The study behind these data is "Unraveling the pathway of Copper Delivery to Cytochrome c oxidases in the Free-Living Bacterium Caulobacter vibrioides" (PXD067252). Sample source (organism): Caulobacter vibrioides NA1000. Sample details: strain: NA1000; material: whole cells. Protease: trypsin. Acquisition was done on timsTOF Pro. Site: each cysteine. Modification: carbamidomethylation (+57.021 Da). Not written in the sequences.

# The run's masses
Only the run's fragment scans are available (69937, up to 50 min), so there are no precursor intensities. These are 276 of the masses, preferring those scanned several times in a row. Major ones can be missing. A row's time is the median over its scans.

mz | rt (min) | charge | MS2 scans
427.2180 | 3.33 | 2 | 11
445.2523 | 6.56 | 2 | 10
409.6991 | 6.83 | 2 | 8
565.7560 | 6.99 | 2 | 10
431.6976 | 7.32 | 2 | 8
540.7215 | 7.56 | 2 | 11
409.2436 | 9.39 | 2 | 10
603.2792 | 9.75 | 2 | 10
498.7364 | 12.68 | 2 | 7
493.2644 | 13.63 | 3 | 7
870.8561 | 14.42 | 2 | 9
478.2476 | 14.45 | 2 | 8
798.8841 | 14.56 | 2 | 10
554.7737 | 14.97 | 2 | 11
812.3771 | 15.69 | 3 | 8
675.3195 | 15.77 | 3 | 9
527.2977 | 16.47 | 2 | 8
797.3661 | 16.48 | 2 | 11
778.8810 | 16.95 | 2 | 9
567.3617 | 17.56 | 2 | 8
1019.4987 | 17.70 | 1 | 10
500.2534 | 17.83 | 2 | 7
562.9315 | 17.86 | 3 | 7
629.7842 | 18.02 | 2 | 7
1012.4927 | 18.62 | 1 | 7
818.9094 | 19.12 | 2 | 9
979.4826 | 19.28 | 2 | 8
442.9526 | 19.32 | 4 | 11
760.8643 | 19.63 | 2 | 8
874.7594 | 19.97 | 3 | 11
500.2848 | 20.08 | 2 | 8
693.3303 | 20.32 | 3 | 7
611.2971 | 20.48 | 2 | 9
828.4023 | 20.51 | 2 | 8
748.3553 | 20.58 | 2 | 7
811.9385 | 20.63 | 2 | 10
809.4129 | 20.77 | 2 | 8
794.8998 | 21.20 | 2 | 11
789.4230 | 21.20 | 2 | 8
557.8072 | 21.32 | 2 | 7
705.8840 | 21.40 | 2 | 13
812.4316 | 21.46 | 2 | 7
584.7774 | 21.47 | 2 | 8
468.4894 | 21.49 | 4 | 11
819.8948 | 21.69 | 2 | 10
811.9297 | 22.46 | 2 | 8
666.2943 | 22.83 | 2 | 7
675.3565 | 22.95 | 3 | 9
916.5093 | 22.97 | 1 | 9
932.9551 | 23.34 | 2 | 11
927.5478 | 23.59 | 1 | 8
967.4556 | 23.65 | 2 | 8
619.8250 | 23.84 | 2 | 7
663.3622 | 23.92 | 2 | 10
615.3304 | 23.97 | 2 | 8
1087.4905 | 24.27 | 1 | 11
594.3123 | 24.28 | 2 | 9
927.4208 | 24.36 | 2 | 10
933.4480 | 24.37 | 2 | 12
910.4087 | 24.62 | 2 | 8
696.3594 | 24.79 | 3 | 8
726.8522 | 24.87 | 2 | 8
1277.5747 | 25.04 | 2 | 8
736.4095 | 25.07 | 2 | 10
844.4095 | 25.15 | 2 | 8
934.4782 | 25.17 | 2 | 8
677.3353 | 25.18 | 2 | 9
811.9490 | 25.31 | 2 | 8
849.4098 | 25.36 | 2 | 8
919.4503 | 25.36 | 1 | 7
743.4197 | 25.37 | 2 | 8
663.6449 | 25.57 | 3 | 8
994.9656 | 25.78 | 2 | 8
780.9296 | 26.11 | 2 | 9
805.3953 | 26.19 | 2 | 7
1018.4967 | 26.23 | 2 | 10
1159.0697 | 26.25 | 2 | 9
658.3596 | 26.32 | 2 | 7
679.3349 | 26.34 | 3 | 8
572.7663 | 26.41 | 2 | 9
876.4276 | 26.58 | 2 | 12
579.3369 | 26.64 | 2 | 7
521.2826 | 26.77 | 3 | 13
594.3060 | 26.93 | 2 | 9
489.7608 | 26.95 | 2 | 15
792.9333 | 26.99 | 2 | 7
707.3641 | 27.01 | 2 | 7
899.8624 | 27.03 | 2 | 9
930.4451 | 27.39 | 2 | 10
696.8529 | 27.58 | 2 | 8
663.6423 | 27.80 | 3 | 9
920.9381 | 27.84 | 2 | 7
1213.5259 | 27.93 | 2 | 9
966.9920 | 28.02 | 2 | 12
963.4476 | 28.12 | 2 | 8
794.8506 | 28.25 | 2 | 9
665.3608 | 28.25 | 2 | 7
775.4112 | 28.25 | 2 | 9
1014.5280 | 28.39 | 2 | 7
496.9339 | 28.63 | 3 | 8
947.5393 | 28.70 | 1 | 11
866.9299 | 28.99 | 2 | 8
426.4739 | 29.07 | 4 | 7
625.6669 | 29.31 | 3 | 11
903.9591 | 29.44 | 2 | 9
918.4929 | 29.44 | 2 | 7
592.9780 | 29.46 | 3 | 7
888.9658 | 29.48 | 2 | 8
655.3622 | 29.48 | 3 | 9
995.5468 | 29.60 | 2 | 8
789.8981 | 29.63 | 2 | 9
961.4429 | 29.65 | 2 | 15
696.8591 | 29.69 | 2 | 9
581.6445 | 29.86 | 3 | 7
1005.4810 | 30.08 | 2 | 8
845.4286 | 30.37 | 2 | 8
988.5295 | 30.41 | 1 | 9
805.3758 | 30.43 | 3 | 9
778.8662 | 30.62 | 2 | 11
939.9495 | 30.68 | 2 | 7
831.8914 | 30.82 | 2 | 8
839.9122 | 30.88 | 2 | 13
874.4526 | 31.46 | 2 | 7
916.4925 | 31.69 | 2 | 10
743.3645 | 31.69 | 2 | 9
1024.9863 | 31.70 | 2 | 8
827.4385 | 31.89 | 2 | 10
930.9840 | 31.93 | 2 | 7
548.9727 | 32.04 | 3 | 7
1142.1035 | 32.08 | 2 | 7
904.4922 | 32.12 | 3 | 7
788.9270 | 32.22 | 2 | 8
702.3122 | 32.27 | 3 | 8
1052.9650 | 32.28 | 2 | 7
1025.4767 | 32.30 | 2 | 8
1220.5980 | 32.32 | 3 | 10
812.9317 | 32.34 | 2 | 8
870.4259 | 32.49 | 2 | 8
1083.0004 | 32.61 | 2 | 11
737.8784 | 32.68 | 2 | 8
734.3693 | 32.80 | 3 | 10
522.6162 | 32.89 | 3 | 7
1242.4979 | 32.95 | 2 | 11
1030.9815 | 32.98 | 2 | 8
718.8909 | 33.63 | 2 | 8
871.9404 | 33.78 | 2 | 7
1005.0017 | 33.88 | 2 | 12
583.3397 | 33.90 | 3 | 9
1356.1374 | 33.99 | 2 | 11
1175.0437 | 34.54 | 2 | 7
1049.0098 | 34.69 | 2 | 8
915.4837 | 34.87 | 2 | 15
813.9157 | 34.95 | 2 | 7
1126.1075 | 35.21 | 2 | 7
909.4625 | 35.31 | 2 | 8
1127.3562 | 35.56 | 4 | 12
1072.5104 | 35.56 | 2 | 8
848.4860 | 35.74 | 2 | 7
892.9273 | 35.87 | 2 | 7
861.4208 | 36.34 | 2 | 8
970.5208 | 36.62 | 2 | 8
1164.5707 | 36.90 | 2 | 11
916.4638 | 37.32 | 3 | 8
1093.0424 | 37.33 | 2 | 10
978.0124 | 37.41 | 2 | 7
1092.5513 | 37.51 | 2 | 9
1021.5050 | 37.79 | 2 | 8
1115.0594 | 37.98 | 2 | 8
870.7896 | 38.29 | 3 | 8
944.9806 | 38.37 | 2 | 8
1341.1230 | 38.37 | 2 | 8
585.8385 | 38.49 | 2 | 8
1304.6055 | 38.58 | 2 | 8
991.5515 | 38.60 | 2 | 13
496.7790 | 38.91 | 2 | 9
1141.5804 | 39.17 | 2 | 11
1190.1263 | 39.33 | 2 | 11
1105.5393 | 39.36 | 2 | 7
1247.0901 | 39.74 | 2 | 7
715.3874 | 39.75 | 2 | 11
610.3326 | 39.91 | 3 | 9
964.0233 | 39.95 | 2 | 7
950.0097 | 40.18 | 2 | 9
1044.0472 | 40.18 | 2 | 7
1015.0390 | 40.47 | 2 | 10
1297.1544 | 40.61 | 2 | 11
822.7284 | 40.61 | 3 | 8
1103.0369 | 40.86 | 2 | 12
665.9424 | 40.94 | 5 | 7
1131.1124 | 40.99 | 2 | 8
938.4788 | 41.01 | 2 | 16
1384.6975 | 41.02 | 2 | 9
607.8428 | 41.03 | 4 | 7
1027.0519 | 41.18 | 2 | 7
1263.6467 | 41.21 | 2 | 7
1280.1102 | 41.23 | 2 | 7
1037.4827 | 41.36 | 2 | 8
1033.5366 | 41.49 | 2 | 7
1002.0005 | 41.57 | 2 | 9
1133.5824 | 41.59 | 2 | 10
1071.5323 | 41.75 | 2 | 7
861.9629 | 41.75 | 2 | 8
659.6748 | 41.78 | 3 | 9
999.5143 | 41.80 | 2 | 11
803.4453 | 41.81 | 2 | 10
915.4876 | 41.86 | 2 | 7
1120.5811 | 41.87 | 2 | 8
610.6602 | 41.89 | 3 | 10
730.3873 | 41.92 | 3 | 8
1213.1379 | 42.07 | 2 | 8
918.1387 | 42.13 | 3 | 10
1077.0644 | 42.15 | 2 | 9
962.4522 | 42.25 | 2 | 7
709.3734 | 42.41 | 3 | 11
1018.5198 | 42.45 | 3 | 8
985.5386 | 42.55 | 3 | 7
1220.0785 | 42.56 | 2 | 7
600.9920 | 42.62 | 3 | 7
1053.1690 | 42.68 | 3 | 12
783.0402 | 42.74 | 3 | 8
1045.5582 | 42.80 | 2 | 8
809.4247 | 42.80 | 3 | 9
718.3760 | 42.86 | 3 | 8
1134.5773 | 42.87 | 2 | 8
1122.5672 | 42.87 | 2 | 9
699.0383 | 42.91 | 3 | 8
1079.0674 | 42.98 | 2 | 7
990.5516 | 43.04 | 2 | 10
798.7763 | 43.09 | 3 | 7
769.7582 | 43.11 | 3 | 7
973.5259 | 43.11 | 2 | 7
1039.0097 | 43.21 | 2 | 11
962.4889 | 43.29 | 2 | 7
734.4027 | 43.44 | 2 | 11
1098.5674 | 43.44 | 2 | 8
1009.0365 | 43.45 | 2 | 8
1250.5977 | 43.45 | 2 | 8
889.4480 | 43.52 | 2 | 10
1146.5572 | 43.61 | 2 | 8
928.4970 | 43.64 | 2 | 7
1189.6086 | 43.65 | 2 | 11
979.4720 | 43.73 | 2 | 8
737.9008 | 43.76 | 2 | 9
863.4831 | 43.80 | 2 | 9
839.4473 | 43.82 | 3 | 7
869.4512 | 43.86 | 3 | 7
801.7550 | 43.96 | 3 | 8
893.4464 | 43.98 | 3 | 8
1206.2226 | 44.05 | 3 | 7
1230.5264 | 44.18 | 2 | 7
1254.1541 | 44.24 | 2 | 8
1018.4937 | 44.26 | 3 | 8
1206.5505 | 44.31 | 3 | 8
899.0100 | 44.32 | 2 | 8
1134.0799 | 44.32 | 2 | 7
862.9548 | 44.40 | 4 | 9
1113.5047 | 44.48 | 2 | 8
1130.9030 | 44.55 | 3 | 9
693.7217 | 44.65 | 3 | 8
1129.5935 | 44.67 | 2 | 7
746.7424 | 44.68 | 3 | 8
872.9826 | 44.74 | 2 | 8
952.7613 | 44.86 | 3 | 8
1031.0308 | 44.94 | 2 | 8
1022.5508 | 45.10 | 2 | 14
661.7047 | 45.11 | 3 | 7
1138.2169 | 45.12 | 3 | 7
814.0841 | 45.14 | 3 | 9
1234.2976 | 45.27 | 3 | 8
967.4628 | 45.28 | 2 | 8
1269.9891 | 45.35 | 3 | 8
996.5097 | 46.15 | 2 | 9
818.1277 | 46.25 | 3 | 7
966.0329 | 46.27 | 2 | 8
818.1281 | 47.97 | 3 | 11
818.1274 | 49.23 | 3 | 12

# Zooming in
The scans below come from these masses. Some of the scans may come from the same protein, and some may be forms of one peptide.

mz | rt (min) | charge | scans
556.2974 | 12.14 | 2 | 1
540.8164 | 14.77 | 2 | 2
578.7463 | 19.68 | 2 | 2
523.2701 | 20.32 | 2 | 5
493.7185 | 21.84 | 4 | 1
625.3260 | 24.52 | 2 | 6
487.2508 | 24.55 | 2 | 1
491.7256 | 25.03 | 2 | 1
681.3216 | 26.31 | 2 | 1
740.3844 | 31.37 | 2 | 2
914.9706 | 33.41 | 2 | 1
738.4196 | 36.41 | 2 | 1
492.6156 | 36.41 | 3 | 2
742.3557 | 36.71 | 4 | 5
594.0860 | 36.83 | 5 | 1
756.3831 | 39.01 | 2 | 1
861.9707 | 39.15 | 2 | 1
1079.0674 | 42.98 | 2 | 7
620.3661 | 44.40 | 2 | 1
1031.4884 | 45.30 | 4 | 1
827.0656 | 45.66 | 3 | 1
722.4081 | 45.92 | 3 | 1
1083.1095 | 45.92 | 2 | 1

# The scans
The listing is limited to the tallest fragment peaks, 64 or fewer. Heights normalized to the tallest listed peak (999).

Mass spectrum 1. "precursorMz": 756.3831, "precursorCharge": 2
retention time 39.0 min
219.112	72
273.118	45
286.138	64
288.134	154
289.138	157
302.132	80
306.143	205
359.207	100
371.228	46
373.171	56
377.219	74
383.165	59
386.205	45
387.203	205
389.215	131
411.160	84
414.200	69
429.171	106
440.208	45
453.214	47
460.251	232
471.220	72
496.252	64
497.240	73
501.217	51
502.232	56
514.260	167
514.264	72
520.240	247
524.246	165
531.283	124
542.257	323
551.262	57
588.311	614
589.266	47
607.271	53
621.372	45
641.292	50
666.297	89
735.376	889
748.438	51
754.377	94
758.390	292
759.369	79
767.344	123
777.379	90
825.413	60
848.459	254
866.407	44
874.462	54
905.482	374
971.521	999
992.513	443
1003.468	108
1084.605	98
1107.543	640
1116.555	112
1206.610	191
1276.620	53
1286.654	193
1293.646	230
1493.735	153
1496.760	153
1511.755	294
Labelled peaks: y3 (389.215); y4 (460.251); y5 (531.283); y6 (588.311); y7 (735.376); y8 (848.459); y9 (905.482); y10 (992.513); y11 (1107.543); y12 (1206.610); y13 (1293.646); b2 (219.112); b3 (306.143); b5 (520.240); b6 (607.271); b8 (777.379); y2-NH3 (273.118); y5-NH3 (514.260); y13-NH3 (1276.620); b3-H2O (288.134); b4-H2O (387.203); b5-H2O (502.232); b6-H2O (589.266); b8-H2O (759.369); p (1511.755); internal AVD (286.138); internal SVD (302.132); internal ASVD (373.171)
What it could be:
1. FASVDSGLFGAAVDR	0.90

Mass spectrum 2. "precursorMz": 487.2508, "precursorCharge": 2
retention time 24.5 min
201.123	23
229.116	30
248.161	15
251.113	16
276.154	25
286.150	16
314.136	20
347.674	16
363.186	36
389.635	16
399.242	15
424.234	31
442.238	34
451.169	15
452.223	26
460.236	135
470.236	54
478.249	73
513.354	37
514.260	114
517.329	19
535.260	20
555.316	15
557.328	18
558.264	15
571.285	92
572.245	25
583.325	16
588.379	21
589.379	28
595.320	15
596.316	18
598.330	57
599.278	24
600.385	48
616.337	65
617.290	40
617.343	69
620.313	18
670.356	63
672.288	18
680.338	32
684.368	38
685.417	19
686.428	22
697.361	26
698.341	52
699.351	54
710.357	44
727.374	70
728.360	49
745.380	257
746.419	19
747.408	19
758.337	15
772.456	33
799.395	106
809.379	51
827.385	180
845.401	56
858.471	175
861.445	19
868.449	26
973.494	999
Labelled peaks: y2 (276.154); y3 (363.186); y4 (460.236); y5 (616.337); y6 (745.380); y7 (858.471); b2 (229.116); b4 (514.260); b6 (698.341); b7 (827.385); y5-H2O (598.330); y6-H2O (727.374); y6-NH3 (728.360); b6-H2O (680.338); b7-H2O (809.379); a2 (201.123); a7 (799.395); p-H2O++ (478.249); p (973.494); internal PSE (314.136); internal ERPS (470.236)
What it could be:
1. DLERPSEK	0.99

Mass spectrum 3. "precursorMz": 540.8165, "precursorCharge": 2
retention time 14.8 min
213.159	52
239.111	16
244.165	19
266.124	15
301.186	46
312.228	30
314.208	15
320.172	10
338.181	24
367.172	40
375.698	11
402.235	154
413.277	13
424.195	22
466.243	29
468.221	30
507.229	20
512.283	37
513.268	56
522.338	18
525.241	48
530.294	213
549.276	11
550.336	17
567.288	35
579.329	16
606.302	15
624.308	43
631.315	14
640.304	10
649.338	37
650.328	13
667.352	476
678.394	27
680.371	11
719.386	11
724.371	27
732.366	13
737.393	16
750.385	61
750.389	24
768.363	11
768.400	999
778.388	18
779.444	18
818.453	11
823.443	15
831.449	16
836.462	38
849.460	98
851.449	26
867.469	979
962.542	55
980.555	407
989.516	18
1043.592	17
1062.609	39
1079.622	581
Labelled peaks: none made
What it could be: no reliable match
A peptide near this m/z would explain some peaks: VLVTHQTGPK [z=2] - b2 (213.159); y2 (244.165); y3 (301.186); b3 (312.228); y4 (402.235); b4 (413.277); y5 (530.294); b5 (550.336); y6 (667.352); b6 (678.394); y7 (768.400); b7 (779.444); b8 (836.462); y8 (867.469); y9 (980.555)

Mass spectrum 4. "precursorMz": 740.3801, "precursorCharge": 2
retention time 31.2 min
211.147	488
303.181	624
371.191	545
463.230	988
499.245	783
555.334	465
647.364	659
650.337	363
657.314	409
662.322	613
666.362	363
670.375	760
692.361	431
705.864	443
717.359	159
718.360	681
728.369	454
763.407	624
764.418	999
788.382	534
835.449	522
Labelled peaks: y3 (303.181); y7 (717.359); y8 (788.382); y9++ (463.230); b4 (371.191); b7 (692.361); b8 (763.407)
What it could be:
1. AALDLAHAADVEGAR	0.65

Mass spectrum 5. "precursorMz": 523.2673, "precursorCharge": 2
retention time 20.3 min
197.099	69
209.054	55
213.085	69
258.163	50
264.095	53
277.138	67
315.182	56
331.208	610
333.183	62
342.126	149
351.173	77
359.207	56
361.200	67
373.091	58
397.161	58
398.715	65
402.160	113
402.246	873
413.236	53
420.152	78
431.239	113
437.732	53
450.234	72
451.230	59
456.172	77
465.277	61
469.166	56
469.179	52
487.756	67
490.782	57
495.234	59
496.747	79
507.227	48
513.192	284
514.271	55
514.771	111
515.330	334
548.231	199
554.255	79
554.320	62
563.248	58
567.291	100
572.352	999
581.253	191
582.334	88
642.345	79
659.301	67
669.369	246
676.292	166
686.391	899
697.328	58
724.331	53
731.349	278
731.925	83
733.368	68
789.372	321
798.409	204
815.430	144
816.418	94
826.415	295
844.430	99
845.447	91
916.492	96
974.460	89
Labelled peaks: y3 (331.208); y4 (402.246); y5 (515.330); y6 (572.352); y7 (686.391); y8 (815.430); y9 (916.492); y7-NH3 (669.369); y8-NH3 (798.409); y9-NH3++ (450.234); b2-H2O (213.085); b3-H2O (342.126); b4-H2O (456.172); b5-H2O (513.192); p-H2O++ (514.271); internal TENG (402.160)
What it could be:
1. ETENGLAGVR	0.99

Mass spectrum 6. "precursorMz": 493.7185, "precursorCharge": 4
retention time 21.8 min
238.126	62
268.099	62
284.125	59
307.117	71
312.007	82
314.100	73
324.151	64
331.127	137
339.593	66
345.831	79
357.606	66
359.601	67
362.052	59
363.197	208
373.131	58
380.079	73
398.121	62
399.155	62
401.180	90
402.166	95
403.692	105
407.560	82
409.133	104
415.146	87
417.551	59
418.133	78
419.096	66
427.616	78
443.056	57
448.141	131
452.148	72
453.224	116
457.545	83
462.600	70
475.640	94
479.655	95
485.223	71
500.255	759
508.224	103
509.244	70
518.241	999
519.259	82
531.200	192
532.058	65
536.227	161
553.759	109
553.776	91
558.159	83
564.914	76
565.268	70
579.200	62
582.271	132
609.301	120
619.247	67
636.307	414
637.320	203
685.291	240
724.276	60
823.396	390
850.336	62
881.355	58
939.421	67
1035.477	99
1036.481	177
Labelled peaks: y3 (363.197); y4 (500.255); y5 (637.320); y6 (823.396); y8 (1035.477); y8++ (518.241); y8+++ (345.831); y9++ (553.759); y11+++ (457.545); b4 (402.166); b5 (531.200); y6-NH3++ (403.692); y8-H2O++ (509.244); b7-H2O (685.291); internal APD (284.125); internal SNE (331.127); internal PDWH (536.227)
What it could be:
1. ASNEEATYAPDWHHSTR	0.99

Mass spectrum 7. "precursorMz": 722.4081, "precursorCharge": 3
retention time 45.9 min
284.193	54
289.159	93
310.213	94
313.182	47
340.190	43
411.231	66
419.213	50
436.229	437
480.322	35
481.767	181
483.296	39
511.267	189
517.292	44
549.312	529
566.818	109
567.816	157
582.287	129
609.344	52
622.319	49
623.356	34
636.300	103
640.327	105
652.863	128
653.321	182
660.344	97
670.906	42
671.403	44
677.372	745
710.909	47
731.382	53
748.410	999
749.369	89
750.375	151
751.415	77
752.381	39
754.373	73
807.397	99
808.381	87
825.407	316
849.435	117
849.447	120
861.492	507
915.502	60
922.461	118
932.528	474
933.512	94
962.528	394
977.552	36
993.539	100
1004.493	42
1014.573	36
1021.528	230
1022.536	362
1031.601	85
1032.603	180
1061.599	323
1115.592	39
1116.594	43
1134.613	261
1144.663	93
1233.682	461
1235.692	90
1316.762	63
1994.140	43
Labelled peaks: y2 (289.159); y3 (436.229); y4 (549.312); y5 (677.372); y6 (748.410); y7 (861.492); y8 (932.528); y9 (1031.601); y12++ (670.906); b6 (640.327); b7 (754.373); b8 (825.407); b9 (922.461); b10 (1021.528); b11 (1134.613); b12 (1233.682); y5-NH3 (660.344); y6-NH3 (731.382); y8-NH3 (915.502); y9-NH3 (1014.573); b6-H2O (622.319); b8-H2O (807.397); b8-NH3 (808.381); b10-NH3 (1004.493); b11-H2O (1116.594); a10 (993.539); internal PVL (310.213); internal PLEQN (582.287); internal PLEQNA (653.321); y12++ iso1 (671.403)
What it could be:
1. TAPLEQNAPVLVALAQIFNR	0.99

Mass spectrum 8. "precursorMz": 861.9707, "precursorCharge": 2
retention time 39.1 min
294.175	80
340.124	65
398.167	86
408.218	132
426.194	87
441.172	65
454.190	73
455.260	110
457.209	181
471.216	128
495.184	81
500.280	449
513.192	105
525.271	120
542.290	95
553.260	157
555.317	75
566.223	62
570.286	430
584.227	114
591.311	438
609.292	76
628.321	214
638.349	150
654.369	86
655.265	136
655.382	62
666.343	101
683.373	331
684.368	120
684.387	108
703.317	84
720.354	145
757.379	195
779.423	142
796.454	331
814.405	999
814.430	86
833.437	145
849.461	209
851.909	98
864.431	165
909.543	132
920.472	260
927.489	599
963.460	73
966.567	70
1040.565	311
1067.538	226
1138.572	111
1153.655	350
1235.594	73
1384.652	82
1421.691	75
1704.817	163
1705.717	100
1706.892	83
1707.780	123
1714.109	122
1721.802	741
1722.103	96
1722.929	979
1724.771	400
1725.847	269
Labelled peaks: y4 (500.280); y6 (757.379); y7 (814.405); y8 (927.489); y9 (1040.565); y10 (1153.655); b5 (471.216); b6 (570.286); b7 (683.373); b8 (796.454); b9 (909.543); b10 (966.567); b5-NH3 (454.190); b6-NH3 (553.260); b7-NH3 (666.343); b8-NH3 (779.423); a6 (542.290); p (1722.929)
What it could be:
1. LDGANVLIIGQEPEVR	0.90
Probable second peptide in the scan: ADGGPDAAFSLEPAEFK [z=2] - b5 (398.167); b6 (513.192); b7 (584.227); y5 (591.311); b8 (655.265); y6 (720.354); y7 (833.437); y8 (920.472); y9 (1067.538); y10 (1138.572); y13 (1421.691)

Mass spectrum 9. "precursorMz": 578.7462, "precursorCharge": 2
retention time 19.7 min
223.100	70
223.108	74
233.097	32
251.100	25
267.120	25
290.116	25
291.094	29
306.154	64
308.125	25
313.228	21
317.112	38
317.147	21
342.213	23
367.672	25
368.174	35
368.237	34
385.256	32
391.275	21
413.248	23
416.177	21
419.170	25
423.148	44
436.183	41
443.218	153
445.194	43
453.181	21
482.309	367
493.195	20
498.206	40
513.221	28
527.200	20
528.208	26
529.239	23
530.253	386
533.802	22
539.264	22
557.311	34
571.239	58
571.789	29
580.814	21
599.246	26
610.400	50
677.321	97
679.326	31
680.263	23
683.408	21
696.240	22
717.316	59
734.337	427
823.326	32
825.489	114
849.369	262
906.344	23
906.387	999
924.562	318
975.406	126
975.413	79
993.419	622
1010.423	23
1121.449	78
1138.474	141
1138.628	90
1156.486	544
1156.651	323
Labelled peaks: y2 (306.154); y3 (443.218); y4 (530.253); y5 (677.321); y6 (734.337); y6++ (367.672); y7 (849.369); y8 (906.387); y9 (993.419); b2 (251.100); b3 (308.125); b4 (423.148); y4-NH3 (513.221); y6-NH3 (717.316); y7-H2O++ (416.177); y9-H2O (975.413); b3-H2O (290.116); a2 (223.108); p (1156.486)
What it could be:
1. YSGDGFSHMR	0.99

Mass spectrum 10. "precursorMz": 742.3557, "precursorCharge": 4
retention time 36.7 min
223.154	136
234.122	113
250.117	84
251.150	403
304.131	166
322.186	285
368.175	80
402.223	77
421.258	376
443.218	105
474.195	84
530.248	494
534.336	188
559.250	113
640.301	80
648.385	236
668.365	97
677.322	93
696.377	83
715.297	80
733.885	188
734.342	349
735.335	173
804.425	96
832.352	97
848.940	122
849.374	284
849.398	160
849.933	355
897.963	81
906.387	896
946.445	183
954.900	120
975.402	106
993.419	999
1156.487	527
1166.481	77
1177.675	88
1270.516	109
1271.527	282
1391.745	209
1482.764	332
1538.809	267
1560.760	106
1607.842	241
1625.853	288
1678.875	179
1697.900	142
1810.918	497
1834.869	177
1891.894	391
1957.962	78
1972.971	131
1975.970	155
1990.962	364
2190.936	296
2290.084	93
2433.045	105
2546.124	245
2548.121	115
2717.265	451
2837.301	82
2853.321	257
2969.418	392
Against scan 9, this peptide measures about 1809.92 Da heavier. The peaks in common include scan 9's y3, y4, y5, y6, y7, y8 and y9.
Labelled peaks: y3 (443.218); y4 (530.248); y5 (677.322); y6 (734.342); y7 (849.374); y8 (906.387); y9 (993.419); y10 (1156.487); y11 (1270.516); y17++ (954.900); y20 (2190.936); y22 (2433.045); y23 (2546.124); y23+++ (849.398); y26 (2853.321); b2 (251.150); b3 (322.186); b4 (421.258); b5 (534.336); b6 (648.385); b13 (1391.745); b13++ (696.377); b14 (1538.809); b15 (1625.853); b16++ (848.940); b17 (1810.918); b22 (2290.084); y7-NH3 (832.352); y9-H2O (975.402); b15-H2O (1607.842); b15-H2O++ (804.425); b16-H2O (1678.875); a2 (223.154); internal PGQFE (559.250)
What it could be:
1. LHAVINKPGQFEGFSANYSGDGFSHMR	0.99

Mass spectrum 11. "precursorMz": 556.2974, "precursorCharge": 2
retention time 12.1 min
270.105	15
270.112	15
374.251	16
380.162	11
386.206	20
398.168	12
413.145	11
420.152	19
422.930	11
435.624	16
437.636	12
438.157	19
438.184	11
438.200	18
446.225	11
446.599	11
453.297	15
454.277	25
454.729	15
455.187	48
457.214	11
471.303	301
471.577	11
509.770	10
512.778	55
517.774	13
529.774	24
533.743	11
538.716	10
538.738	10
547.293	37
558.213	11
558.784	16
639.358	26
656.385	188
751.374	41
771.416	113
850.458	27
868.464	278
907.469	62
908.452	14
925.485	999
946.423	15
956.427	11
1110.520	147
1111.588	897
Labelled peaks: y3 (374.251); y4 (471.303); y6 (656.385); y7 (771.416); y7++ (386.206); y8 (868.464); y9 (925.485); y10++ (512.778); y4-NH3 (454.277); y6-NH3 (639.358); y8-H2O (850.458); y9-H2O (907.469); y9-NH3 (908.452); y9-NH3++ (454.729); b5-H2O (438.200); p-H2O++ (547.293); p (1111.588); internal PDGQ (398.168)
What it could be:
1. SVGPDGQPAKR	0.99

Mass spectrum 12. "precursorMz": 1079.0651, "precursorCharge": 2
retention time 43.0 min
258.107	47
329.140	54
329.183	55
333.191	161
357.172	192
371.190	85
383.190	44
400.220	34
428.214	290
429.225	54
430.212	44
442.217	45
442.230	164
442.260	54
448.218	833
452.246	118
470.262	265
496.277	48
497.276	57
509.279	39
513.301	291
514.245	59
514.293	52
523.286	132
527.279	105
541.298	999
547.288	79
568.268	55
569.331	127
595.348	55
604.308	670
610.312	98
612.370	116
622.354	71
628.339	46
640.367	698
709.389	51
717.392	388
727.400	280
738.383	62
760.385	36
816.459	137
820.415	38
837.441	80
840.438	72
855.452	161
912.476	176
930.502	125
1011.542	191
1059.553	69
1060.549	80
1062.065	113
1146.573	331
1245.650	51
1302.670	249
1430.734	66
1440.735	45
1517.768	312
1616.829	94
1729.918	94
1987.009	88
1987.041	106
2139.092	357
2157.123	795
Labelled peaks: none made
What it could be: not identified
A peptide near this m/z would explain some peaks: AVADALVSQGVSQNVLGVDWK [z=2] - y2 (333.191); b5 (428.214); y3 (448.218); b6 (541.298); y4 (547.288); y5 (604.308); b7 (640.367); y6 (717.392); b8 (727.400); y7 (816.459); b9 (855.452); b10 (912.476); y8 (930.502); b11 (1011.542)

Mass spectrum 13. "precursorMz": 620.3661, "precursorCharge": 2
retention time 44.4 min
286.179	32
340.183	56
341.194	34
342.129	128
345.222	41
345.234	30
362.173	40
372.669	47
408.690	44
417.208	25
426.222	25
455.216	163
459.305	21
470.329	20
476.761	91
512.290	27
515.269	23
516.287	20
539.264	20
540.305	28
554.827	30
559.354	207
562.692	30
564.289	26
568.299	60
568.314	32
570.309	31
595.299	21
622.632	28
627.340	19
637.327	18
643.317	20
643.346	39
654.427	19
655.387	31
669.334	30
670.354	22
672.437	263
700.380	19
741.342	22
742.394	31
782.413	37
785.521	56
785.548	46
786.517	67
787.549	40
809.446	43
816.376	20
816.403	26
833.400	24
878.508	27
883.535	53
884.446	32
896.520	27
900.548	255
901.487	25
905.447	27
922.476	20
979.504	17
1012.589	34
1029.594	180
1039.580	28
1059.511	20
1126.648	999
Labelled peaks: y3 (345.222); y5 (559.354); y6 (672.437); y7 (785.521); y8 (900.548); y9 (1029.594); y10 (1126.648); b3 (340.183); b4 (455.216); b5 (568.299); y6-H2O (654.427); y8-NH3 (883.535); y10-H2O++ (554.827); a5 (540.305); internal PED (342.129)
What it could be:
1. LPEDILTLVAR	0.99

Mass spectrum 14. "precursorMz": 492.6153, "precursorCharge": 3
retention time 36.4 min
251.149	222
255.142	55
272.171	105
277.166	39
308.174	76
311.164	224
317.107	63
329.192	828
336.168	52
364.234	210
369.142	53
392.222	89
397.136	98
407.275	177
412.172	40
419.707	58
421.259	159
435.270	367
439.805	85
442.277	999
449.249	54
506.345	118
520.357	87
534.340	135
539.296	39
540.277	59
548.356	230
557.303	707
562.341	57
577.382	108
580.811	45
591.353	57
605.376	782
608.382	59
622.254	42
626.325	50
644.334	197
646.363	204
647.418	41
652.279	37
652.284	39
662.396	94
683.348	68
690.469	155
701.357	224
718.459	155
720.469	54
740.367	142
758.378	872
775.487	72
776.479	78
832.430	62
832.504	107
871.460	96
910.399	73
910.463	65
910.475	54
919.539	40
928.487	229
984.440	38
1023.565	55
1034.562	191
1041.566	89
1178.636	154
Labelled peaks: y2 (272.171); y3 (329.192); y4 (442.277); y5 (557.303); y6 (644.334); y7 (701.357); y8 (758.378); y9 (871.460); y10 (928.487); y11 (1041.566); y12 (1178.636); y13++ (646.363); b4 (435.270); b5 (548.356); b6 (605.376); b7 (718.459); b8 (775.487); b9 (832.504); b10 (919.539); b11 (1034.562); y2-NH3 (255.142); y5-H2O (539.296); y5-NH3 (540.277); y6-H2O (626.325); y7-H2O (683.348); y8-H2O (740.367); y10-H2O (910.475); y11-H2O (1023.565); y12-H2O++ (580.811); a4 (407.275); a5 (520.357); a6 (577.382); a7 (690.469); internal LH (251.149); internal HIG (308.174); internal GGSD (317.107); internal ILH (364.234)
What it could be:
1. AILHIGIGGSDLGPR	0.99

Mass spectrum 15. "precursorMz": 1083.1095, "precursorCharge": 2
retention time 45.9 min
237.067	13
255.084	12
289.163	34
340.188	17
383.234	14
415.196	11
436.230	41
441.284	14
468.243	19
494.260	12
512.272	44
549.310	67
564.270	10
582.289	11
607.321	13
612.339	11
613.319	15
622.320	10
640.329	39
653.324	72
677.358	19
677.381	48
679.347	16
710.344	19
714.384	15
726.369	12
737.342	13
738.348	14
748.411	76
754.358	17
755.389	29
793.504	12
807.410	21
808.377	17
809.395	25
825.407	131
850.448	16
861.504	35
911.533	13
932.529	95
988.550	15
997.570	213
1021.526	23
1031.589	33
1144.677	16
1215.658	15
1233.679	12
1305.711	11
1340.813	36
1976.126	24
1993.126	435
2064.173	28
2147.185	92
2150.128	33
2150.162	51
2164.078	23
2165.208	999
The same neutral mass as scan 7, at another charge and at about the same time. The peaks in common include that scan's y2, y3, y4, y5, y6, y7, y8 and y9.
Labelled peaks: y2 (289.163); y3 (436.230); y4 (549.310); y5 (677.381); y6 (748.411); y7 (861.504); y8 (932.529); y9 (1031.589); y10 (1144.677); y12 (1340.813); y18 (1993.126); y19 (2064.173); b4 (383.234); b5 (512.272); b6 (640.329); b7 (754.358); b8 (825.407); b10 (1021.526); b12 (1233.679); y18-NH3 (1976.126); y18-NH3++ (988.550); b5-H2O (494.260); b6-H2O (622.320); b7-NH3 (737.342); b8-H2O (807.410); b8-NH3 (808.377); b12-H2O (1215.658); p (2165.208); internal PLE (340.188); internal PLEQ (468.243); internal PLEQN (582.289); internal PLEQNA (653.324)
What it could be:
1. TAPLEQNAPVLVALAQIFNR	0.99

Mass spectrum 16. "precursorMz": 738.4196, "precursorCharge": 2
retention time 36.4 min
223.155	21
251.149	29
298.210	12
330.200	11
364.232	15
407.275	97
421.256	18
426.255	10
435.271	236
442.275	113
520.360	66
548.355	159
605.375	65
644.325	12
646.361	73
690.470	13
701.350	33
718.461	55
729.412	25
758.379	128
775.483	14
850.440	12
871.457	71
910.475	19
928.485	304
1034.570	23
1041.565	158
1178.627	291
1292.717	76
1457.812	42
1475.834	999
Same neutral mass as scan 14, in a different charge state and at about the same time. Shared peaks include scan 14's y6, y7, y8, y9, y10, y11, y12 and y13++.
Labelled peaks: y4 (442.275); y6 (644.325); y7 (701.350); y8 (758.379); y9 (871.457); y10 (928.485); y11 (1041.565); y12 (1178.627); y13++ (646.361); b3 (298.210); b4 (435.271); b5 (548.355); b6 (605.375); b7 (718.461); b8 (775.483); b11 (1034.570); y10-H2O (910.475); a4 (407.275); a5 (520.360); a7 (690.470); p-H2O++ (729.412); p (1475.834); internal LH-CO (223.155); internal LH (251.149); internal ILH (364.232); internal LHIG (421.256)
What it could be:
1. AILHIGIGGSDLGPR	0.99

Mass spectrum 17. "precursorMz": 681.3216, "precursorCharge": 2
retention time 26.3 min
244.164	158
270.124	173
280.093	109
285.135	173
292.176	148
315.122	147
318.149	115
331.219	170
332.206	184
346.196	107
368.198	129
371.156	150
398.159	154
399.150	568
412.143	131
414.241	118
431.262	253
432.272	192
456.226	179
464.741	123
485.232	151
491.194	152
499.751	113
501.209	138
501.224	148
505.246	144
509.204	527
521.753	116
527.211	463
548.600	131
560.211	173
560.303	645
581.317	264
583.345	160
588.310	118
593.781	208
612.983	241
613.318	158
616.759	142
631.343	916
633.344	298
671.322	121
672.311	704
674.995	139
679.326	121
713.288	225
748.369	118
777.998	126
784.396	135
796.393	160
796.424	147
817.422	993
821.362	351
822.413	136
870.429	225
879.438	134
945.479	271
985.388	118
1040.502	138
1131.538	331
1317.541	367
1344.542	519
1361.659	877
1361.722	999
Labelled peaks: y4 (431.262); y5 (560.303); y6 (631.343); y7 (817.422); y8 (945.479); y10 (1131.538); y4-NH3 (414.241); y9-H2O++ (521.753); b4-H2O (399.150); b5-H2O (527.211); b6-H2O (713.288); p-H2O++ (672.311); internal ADQW (501.209)
What it could be:
1. ETADQWAEGQVK	0.99

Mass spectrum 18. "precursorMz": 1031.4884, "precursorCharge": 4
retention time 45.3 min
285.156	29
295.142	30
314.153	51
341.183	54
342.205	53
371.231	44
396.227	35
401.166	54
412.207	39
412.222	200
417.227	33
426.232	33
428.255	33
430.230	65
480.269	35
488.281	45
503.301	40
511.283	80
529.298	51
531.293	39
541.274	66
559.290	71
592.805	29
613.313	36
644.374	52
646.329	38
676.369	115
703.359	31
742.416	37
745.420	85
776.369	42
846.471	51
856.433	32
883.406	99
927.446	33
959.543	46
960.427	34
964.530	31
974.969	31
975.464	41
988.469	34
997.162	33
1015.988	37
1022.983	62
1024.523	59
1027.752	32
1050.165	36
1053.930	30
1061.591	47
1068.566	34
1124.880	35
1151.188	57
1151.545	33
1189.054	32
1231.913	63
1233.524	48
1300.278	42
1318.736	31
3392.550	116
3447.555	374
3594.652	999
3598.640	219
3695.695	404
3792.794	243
Labelled peaks: y31 (3447.555); y32 (3594.652); y33+++ (1231.913); y34 (3792.794); b5 (430.230); b6 (529.298); b7 (676.369); b5-H2O (412.222); b6-H2O (511.283); internal ATVV (371.231)
What it could be:
1. GTATVVFGDEGTNVQHAYFQCMHQGTDITPMELIGVAK	0.60

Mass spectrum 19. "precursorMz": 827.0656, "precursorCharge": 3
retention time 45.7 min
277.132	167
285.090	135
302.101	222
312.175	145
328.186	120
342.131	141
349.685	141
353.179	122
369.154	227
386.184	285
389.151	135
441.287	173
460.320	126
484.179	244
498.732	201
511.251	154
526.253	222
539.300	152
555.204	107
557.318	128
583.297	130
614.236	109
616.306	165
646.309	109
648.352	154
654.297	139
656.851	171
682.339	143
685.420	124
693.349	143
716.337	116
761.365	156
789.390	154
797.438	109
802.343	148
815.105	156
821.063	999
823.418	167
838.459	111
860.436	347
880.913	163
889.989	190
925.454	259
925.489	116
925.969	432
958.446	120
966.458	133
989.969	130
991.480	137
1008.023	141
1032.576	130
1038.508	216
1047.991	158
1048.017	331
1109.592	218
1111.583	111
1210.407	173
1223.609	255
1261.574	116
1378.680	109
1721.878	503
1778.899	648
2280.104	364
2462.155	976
Labelled peaks: y6 (646.309); y9 (925.454); y17 (1721.878); y18 (1778.899); y19++ (925.489); y22 (2280.104); b3 (386.184); y21-H2O++ (1038.508); b3-NH3 (369.154); b4-NH3 (484.179); b19-NH3++ (966.458); p-H2O+++ (821.063)
What it could be:
1. QAWDEAGLEAALDLAHAADVEGAR	0.90

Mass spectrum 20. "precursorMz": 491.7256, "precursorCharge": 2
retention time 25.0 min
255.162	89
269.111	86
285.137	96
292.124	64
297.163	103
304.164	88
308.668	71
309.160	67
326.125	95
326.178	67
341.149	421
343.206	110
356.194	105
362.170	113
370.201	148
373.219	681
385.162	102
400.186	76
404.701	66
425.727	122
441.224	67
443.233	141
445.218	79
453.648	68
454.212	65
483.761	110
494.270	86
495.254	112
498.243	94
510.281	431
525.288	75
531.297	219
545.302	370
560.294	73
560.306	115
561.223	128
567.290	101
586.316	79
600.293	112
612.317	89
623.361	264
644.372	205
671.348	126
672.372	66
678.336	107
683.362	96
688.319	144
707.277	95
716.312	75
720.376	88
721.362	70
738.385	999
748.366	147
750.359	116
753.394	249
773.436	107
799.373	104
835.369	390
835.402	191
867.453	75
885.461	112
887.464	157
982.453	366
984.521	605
Labelled peaks: y6 (707.277); y7 (835.369); b4 (560.294); b5++ (309.160); b5-NH3 (600.293)
What it could be:
1. FKFHGMSE	0.90

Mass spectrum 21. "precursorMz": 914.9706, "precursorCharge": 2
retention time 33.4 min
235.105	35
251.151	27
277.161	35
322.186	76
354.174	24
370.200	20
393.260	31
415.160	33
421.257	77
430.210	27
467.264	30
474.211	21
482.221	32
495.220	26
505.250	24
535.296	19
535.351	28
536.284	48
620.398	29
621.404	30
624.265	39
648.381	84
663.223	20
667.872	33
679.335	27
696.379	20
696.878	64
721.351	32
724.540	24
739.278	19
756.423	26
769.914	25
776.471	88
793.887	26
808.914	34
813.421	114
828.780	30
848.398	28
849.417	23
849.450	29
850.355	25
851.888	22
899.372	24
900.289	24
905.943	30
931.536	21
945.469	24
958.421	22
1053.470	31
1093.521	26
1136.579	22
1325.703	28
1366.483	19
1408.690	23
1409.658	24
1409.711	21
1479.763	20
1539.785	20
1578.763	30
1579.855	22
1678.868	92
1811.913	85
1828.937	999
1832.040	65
Compared with scan 10, the neutral mass is about 1137.47 Da lighter. Recurring here: that scan's b2, b3, b4, b6 and b13++. Moved by the same mass: scan 10's y20 to 1053.470 (y10 here).
Labelled peaks: y5 (495.220); y6 (624.265); y8 (899.372); y10 (1053.470); y13 (1408.690); y15 (1578.763); b2 (251.151); b3 (322.186); b4 (421.257); b6 (648.381); b7 (776.471); b12++ (667.872); b13++ (696.379); b14++ (769.914); b15++ (813.421); y16-H2O++ (849.417); b16-H2O (1678.868); a4 (393.260); p (1828.937); internal PGQF (430.210)
What it could be:
1. LHAVINKPGQFEGFSAN	0.99

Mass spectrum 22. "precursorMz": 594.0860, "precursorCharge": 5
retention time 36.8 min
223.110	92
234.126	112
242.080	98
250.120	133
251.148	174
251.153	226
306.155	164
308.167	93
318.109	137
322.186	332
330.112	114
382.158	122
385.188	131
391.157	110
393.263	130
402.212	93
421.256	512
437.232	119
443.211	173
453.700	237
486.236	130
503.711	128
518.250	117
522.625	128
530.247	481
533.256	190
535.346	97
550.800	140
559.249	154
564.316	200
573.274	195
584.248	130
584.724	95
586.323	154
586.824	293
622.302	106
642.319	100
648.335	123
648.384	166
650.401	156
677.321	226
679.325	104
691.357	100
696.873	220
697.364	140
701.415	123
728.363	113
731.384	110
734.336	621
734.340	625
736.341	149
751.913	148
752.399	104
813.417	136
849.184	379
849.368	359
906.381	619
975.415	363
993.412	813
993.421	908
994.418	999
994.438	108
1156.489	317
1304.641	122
Same neutral mass as scan 10, at another charge and at about the same time. The peaks in common include scan 10's y3, y4, y5, y6, y7, y8, y9 and y10.
Labelled peaks: y2 (306.155); y3 (443.211); y4 (530.247); y5 (677.321); y6 (734.340); y7 (849.368); y8 (906.381); y8++ (453.700); y9 (993.421); y10 (1156.489); b2 (251.148); b3 (322.186); b4 (421.256); b6 (648.384); b15++ (813.417); y9-H2O (975.415); a4 (393.263); internal PGQFE (559.249); y9 iso1 (994.418)
What it could be:
1. LHAVINKPGQFEGFSANYSGDGFSHMR	0.99

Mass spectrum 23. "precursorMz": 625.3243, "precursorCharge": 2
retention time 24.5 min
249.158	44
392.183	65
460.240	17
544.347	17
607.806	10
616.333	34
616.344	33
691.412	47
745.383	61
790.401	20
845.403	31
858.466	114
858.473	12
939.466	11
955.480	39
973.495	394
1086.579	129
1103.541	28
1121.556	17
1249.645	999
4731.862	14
Compared with scan 2, this peptide measures about 276.15 Da heavier. Shared peaks include that scan's y4, y5, y6 and y7. Moved by the same mass: scan 2's b4 to 790.401 (b6 here), b7 to 1103.541 (b9 here).
Labelled peaks: y4 (460.240); y5 (616.344); y6 (745.383); y7 (858.466); y8 (973.495); y9 (1086.579); b3 (392.183); b6 (790.401); b9 (1103.541); y8-H2O (955.480); a2 (249.158); p (1249.645)
What it could be:
1. YLDLERPSEK	0.99

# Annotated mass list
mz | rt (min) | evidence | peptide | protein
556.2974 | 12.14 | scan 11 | SVGPDGQPAKR | pgi
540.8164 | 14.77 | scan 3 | unassigned | -
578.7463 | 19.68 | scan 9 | YSGDGFSHMR | qoxA
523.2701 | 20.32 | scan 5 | ETENGLAGVR | GumN superfamily protein (A0A0H3C4G8)
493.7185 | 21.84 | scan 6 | ASNEEATYAPDWHHSTR | qoxA
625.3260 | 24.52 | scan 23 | YLDLERPSEK | qoxA
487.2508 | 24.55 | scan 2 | DLERPSEK | qoxA
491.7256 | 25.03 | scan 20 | FKFHGMSE | qoxA
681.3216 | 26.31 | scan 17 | ETADQWAEGQVK | GumN superfamily protein (A0A0H3C4G8)
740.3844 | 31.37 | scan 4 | AALDLAHAADVEGAR (uncertain) | pgi, if the peptide is right
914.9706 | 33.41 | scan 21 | LHAVINKPGQFEGFSAN | qoxA
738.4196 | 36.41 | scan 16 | AILHIGIGGSDLGPR | pgi
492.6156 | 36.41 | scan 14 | AILHIGIGGSDLGPR | pgi
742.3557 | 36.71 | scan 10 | LHAVINKPGQFEGFSANYSGDGFSHMR | qoxA
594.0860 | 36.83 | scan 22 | LHAVINKPGQFEGFSANYSGDGFSHMR | qoxA
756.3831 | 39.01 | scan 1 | FASVDSGLFGAAVDR | qoxA
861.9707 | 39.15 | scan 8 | LDGANVLIIGQEPEVR | GumN superfamily protein (A0A0H3C4G8)
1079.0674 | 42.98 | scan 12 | unassigned | -
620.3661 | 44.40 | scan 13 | LPEDILTLVAR | DoxX family protein (A0A0H3CC51)
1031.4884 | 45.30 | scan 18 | GTATVVFGDEGTNVQHAYFQCMHQGTDITPMELIGVAK (uncertain) | pgi, if the peptide is right
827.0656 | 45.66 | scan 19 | QAWDEAGLEAALDLAHAADVEGAR | pgi
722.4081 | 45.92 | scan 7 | TAPLEQNAPVLVALAQIFNR | pgi
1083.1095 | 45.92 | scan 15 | TAPLEQNAPVLVALAQIFNR | pgi

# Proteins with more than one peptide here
- Scans 1, 2, 6, 9, 10, 20, 21, 22 and 23: 8 peptides of Ubiquinol oxidase subunit 2 (qoxA, A0A0H3C994). These scans cover residues 75-91, 205-239, 261-270 and 276-290 of its 353 residues.
- Scans 5, 8 and 17: 3 peptides of GumN superfamily protein (CCNA_00732, A0A0H3C4G8). These scans cover residues 114-129 and 255-276 of its 350 residues.
- Scans 7, 11, 14, 15, 16 and 19: 4 peptides of Glucose-6-phosphate isomerase (pgi, B8GY92). These scans cover residues 51-74, 144-158, 300-319 and 354-364 of its 539 residues. Scans 4 and 18 may belong here too.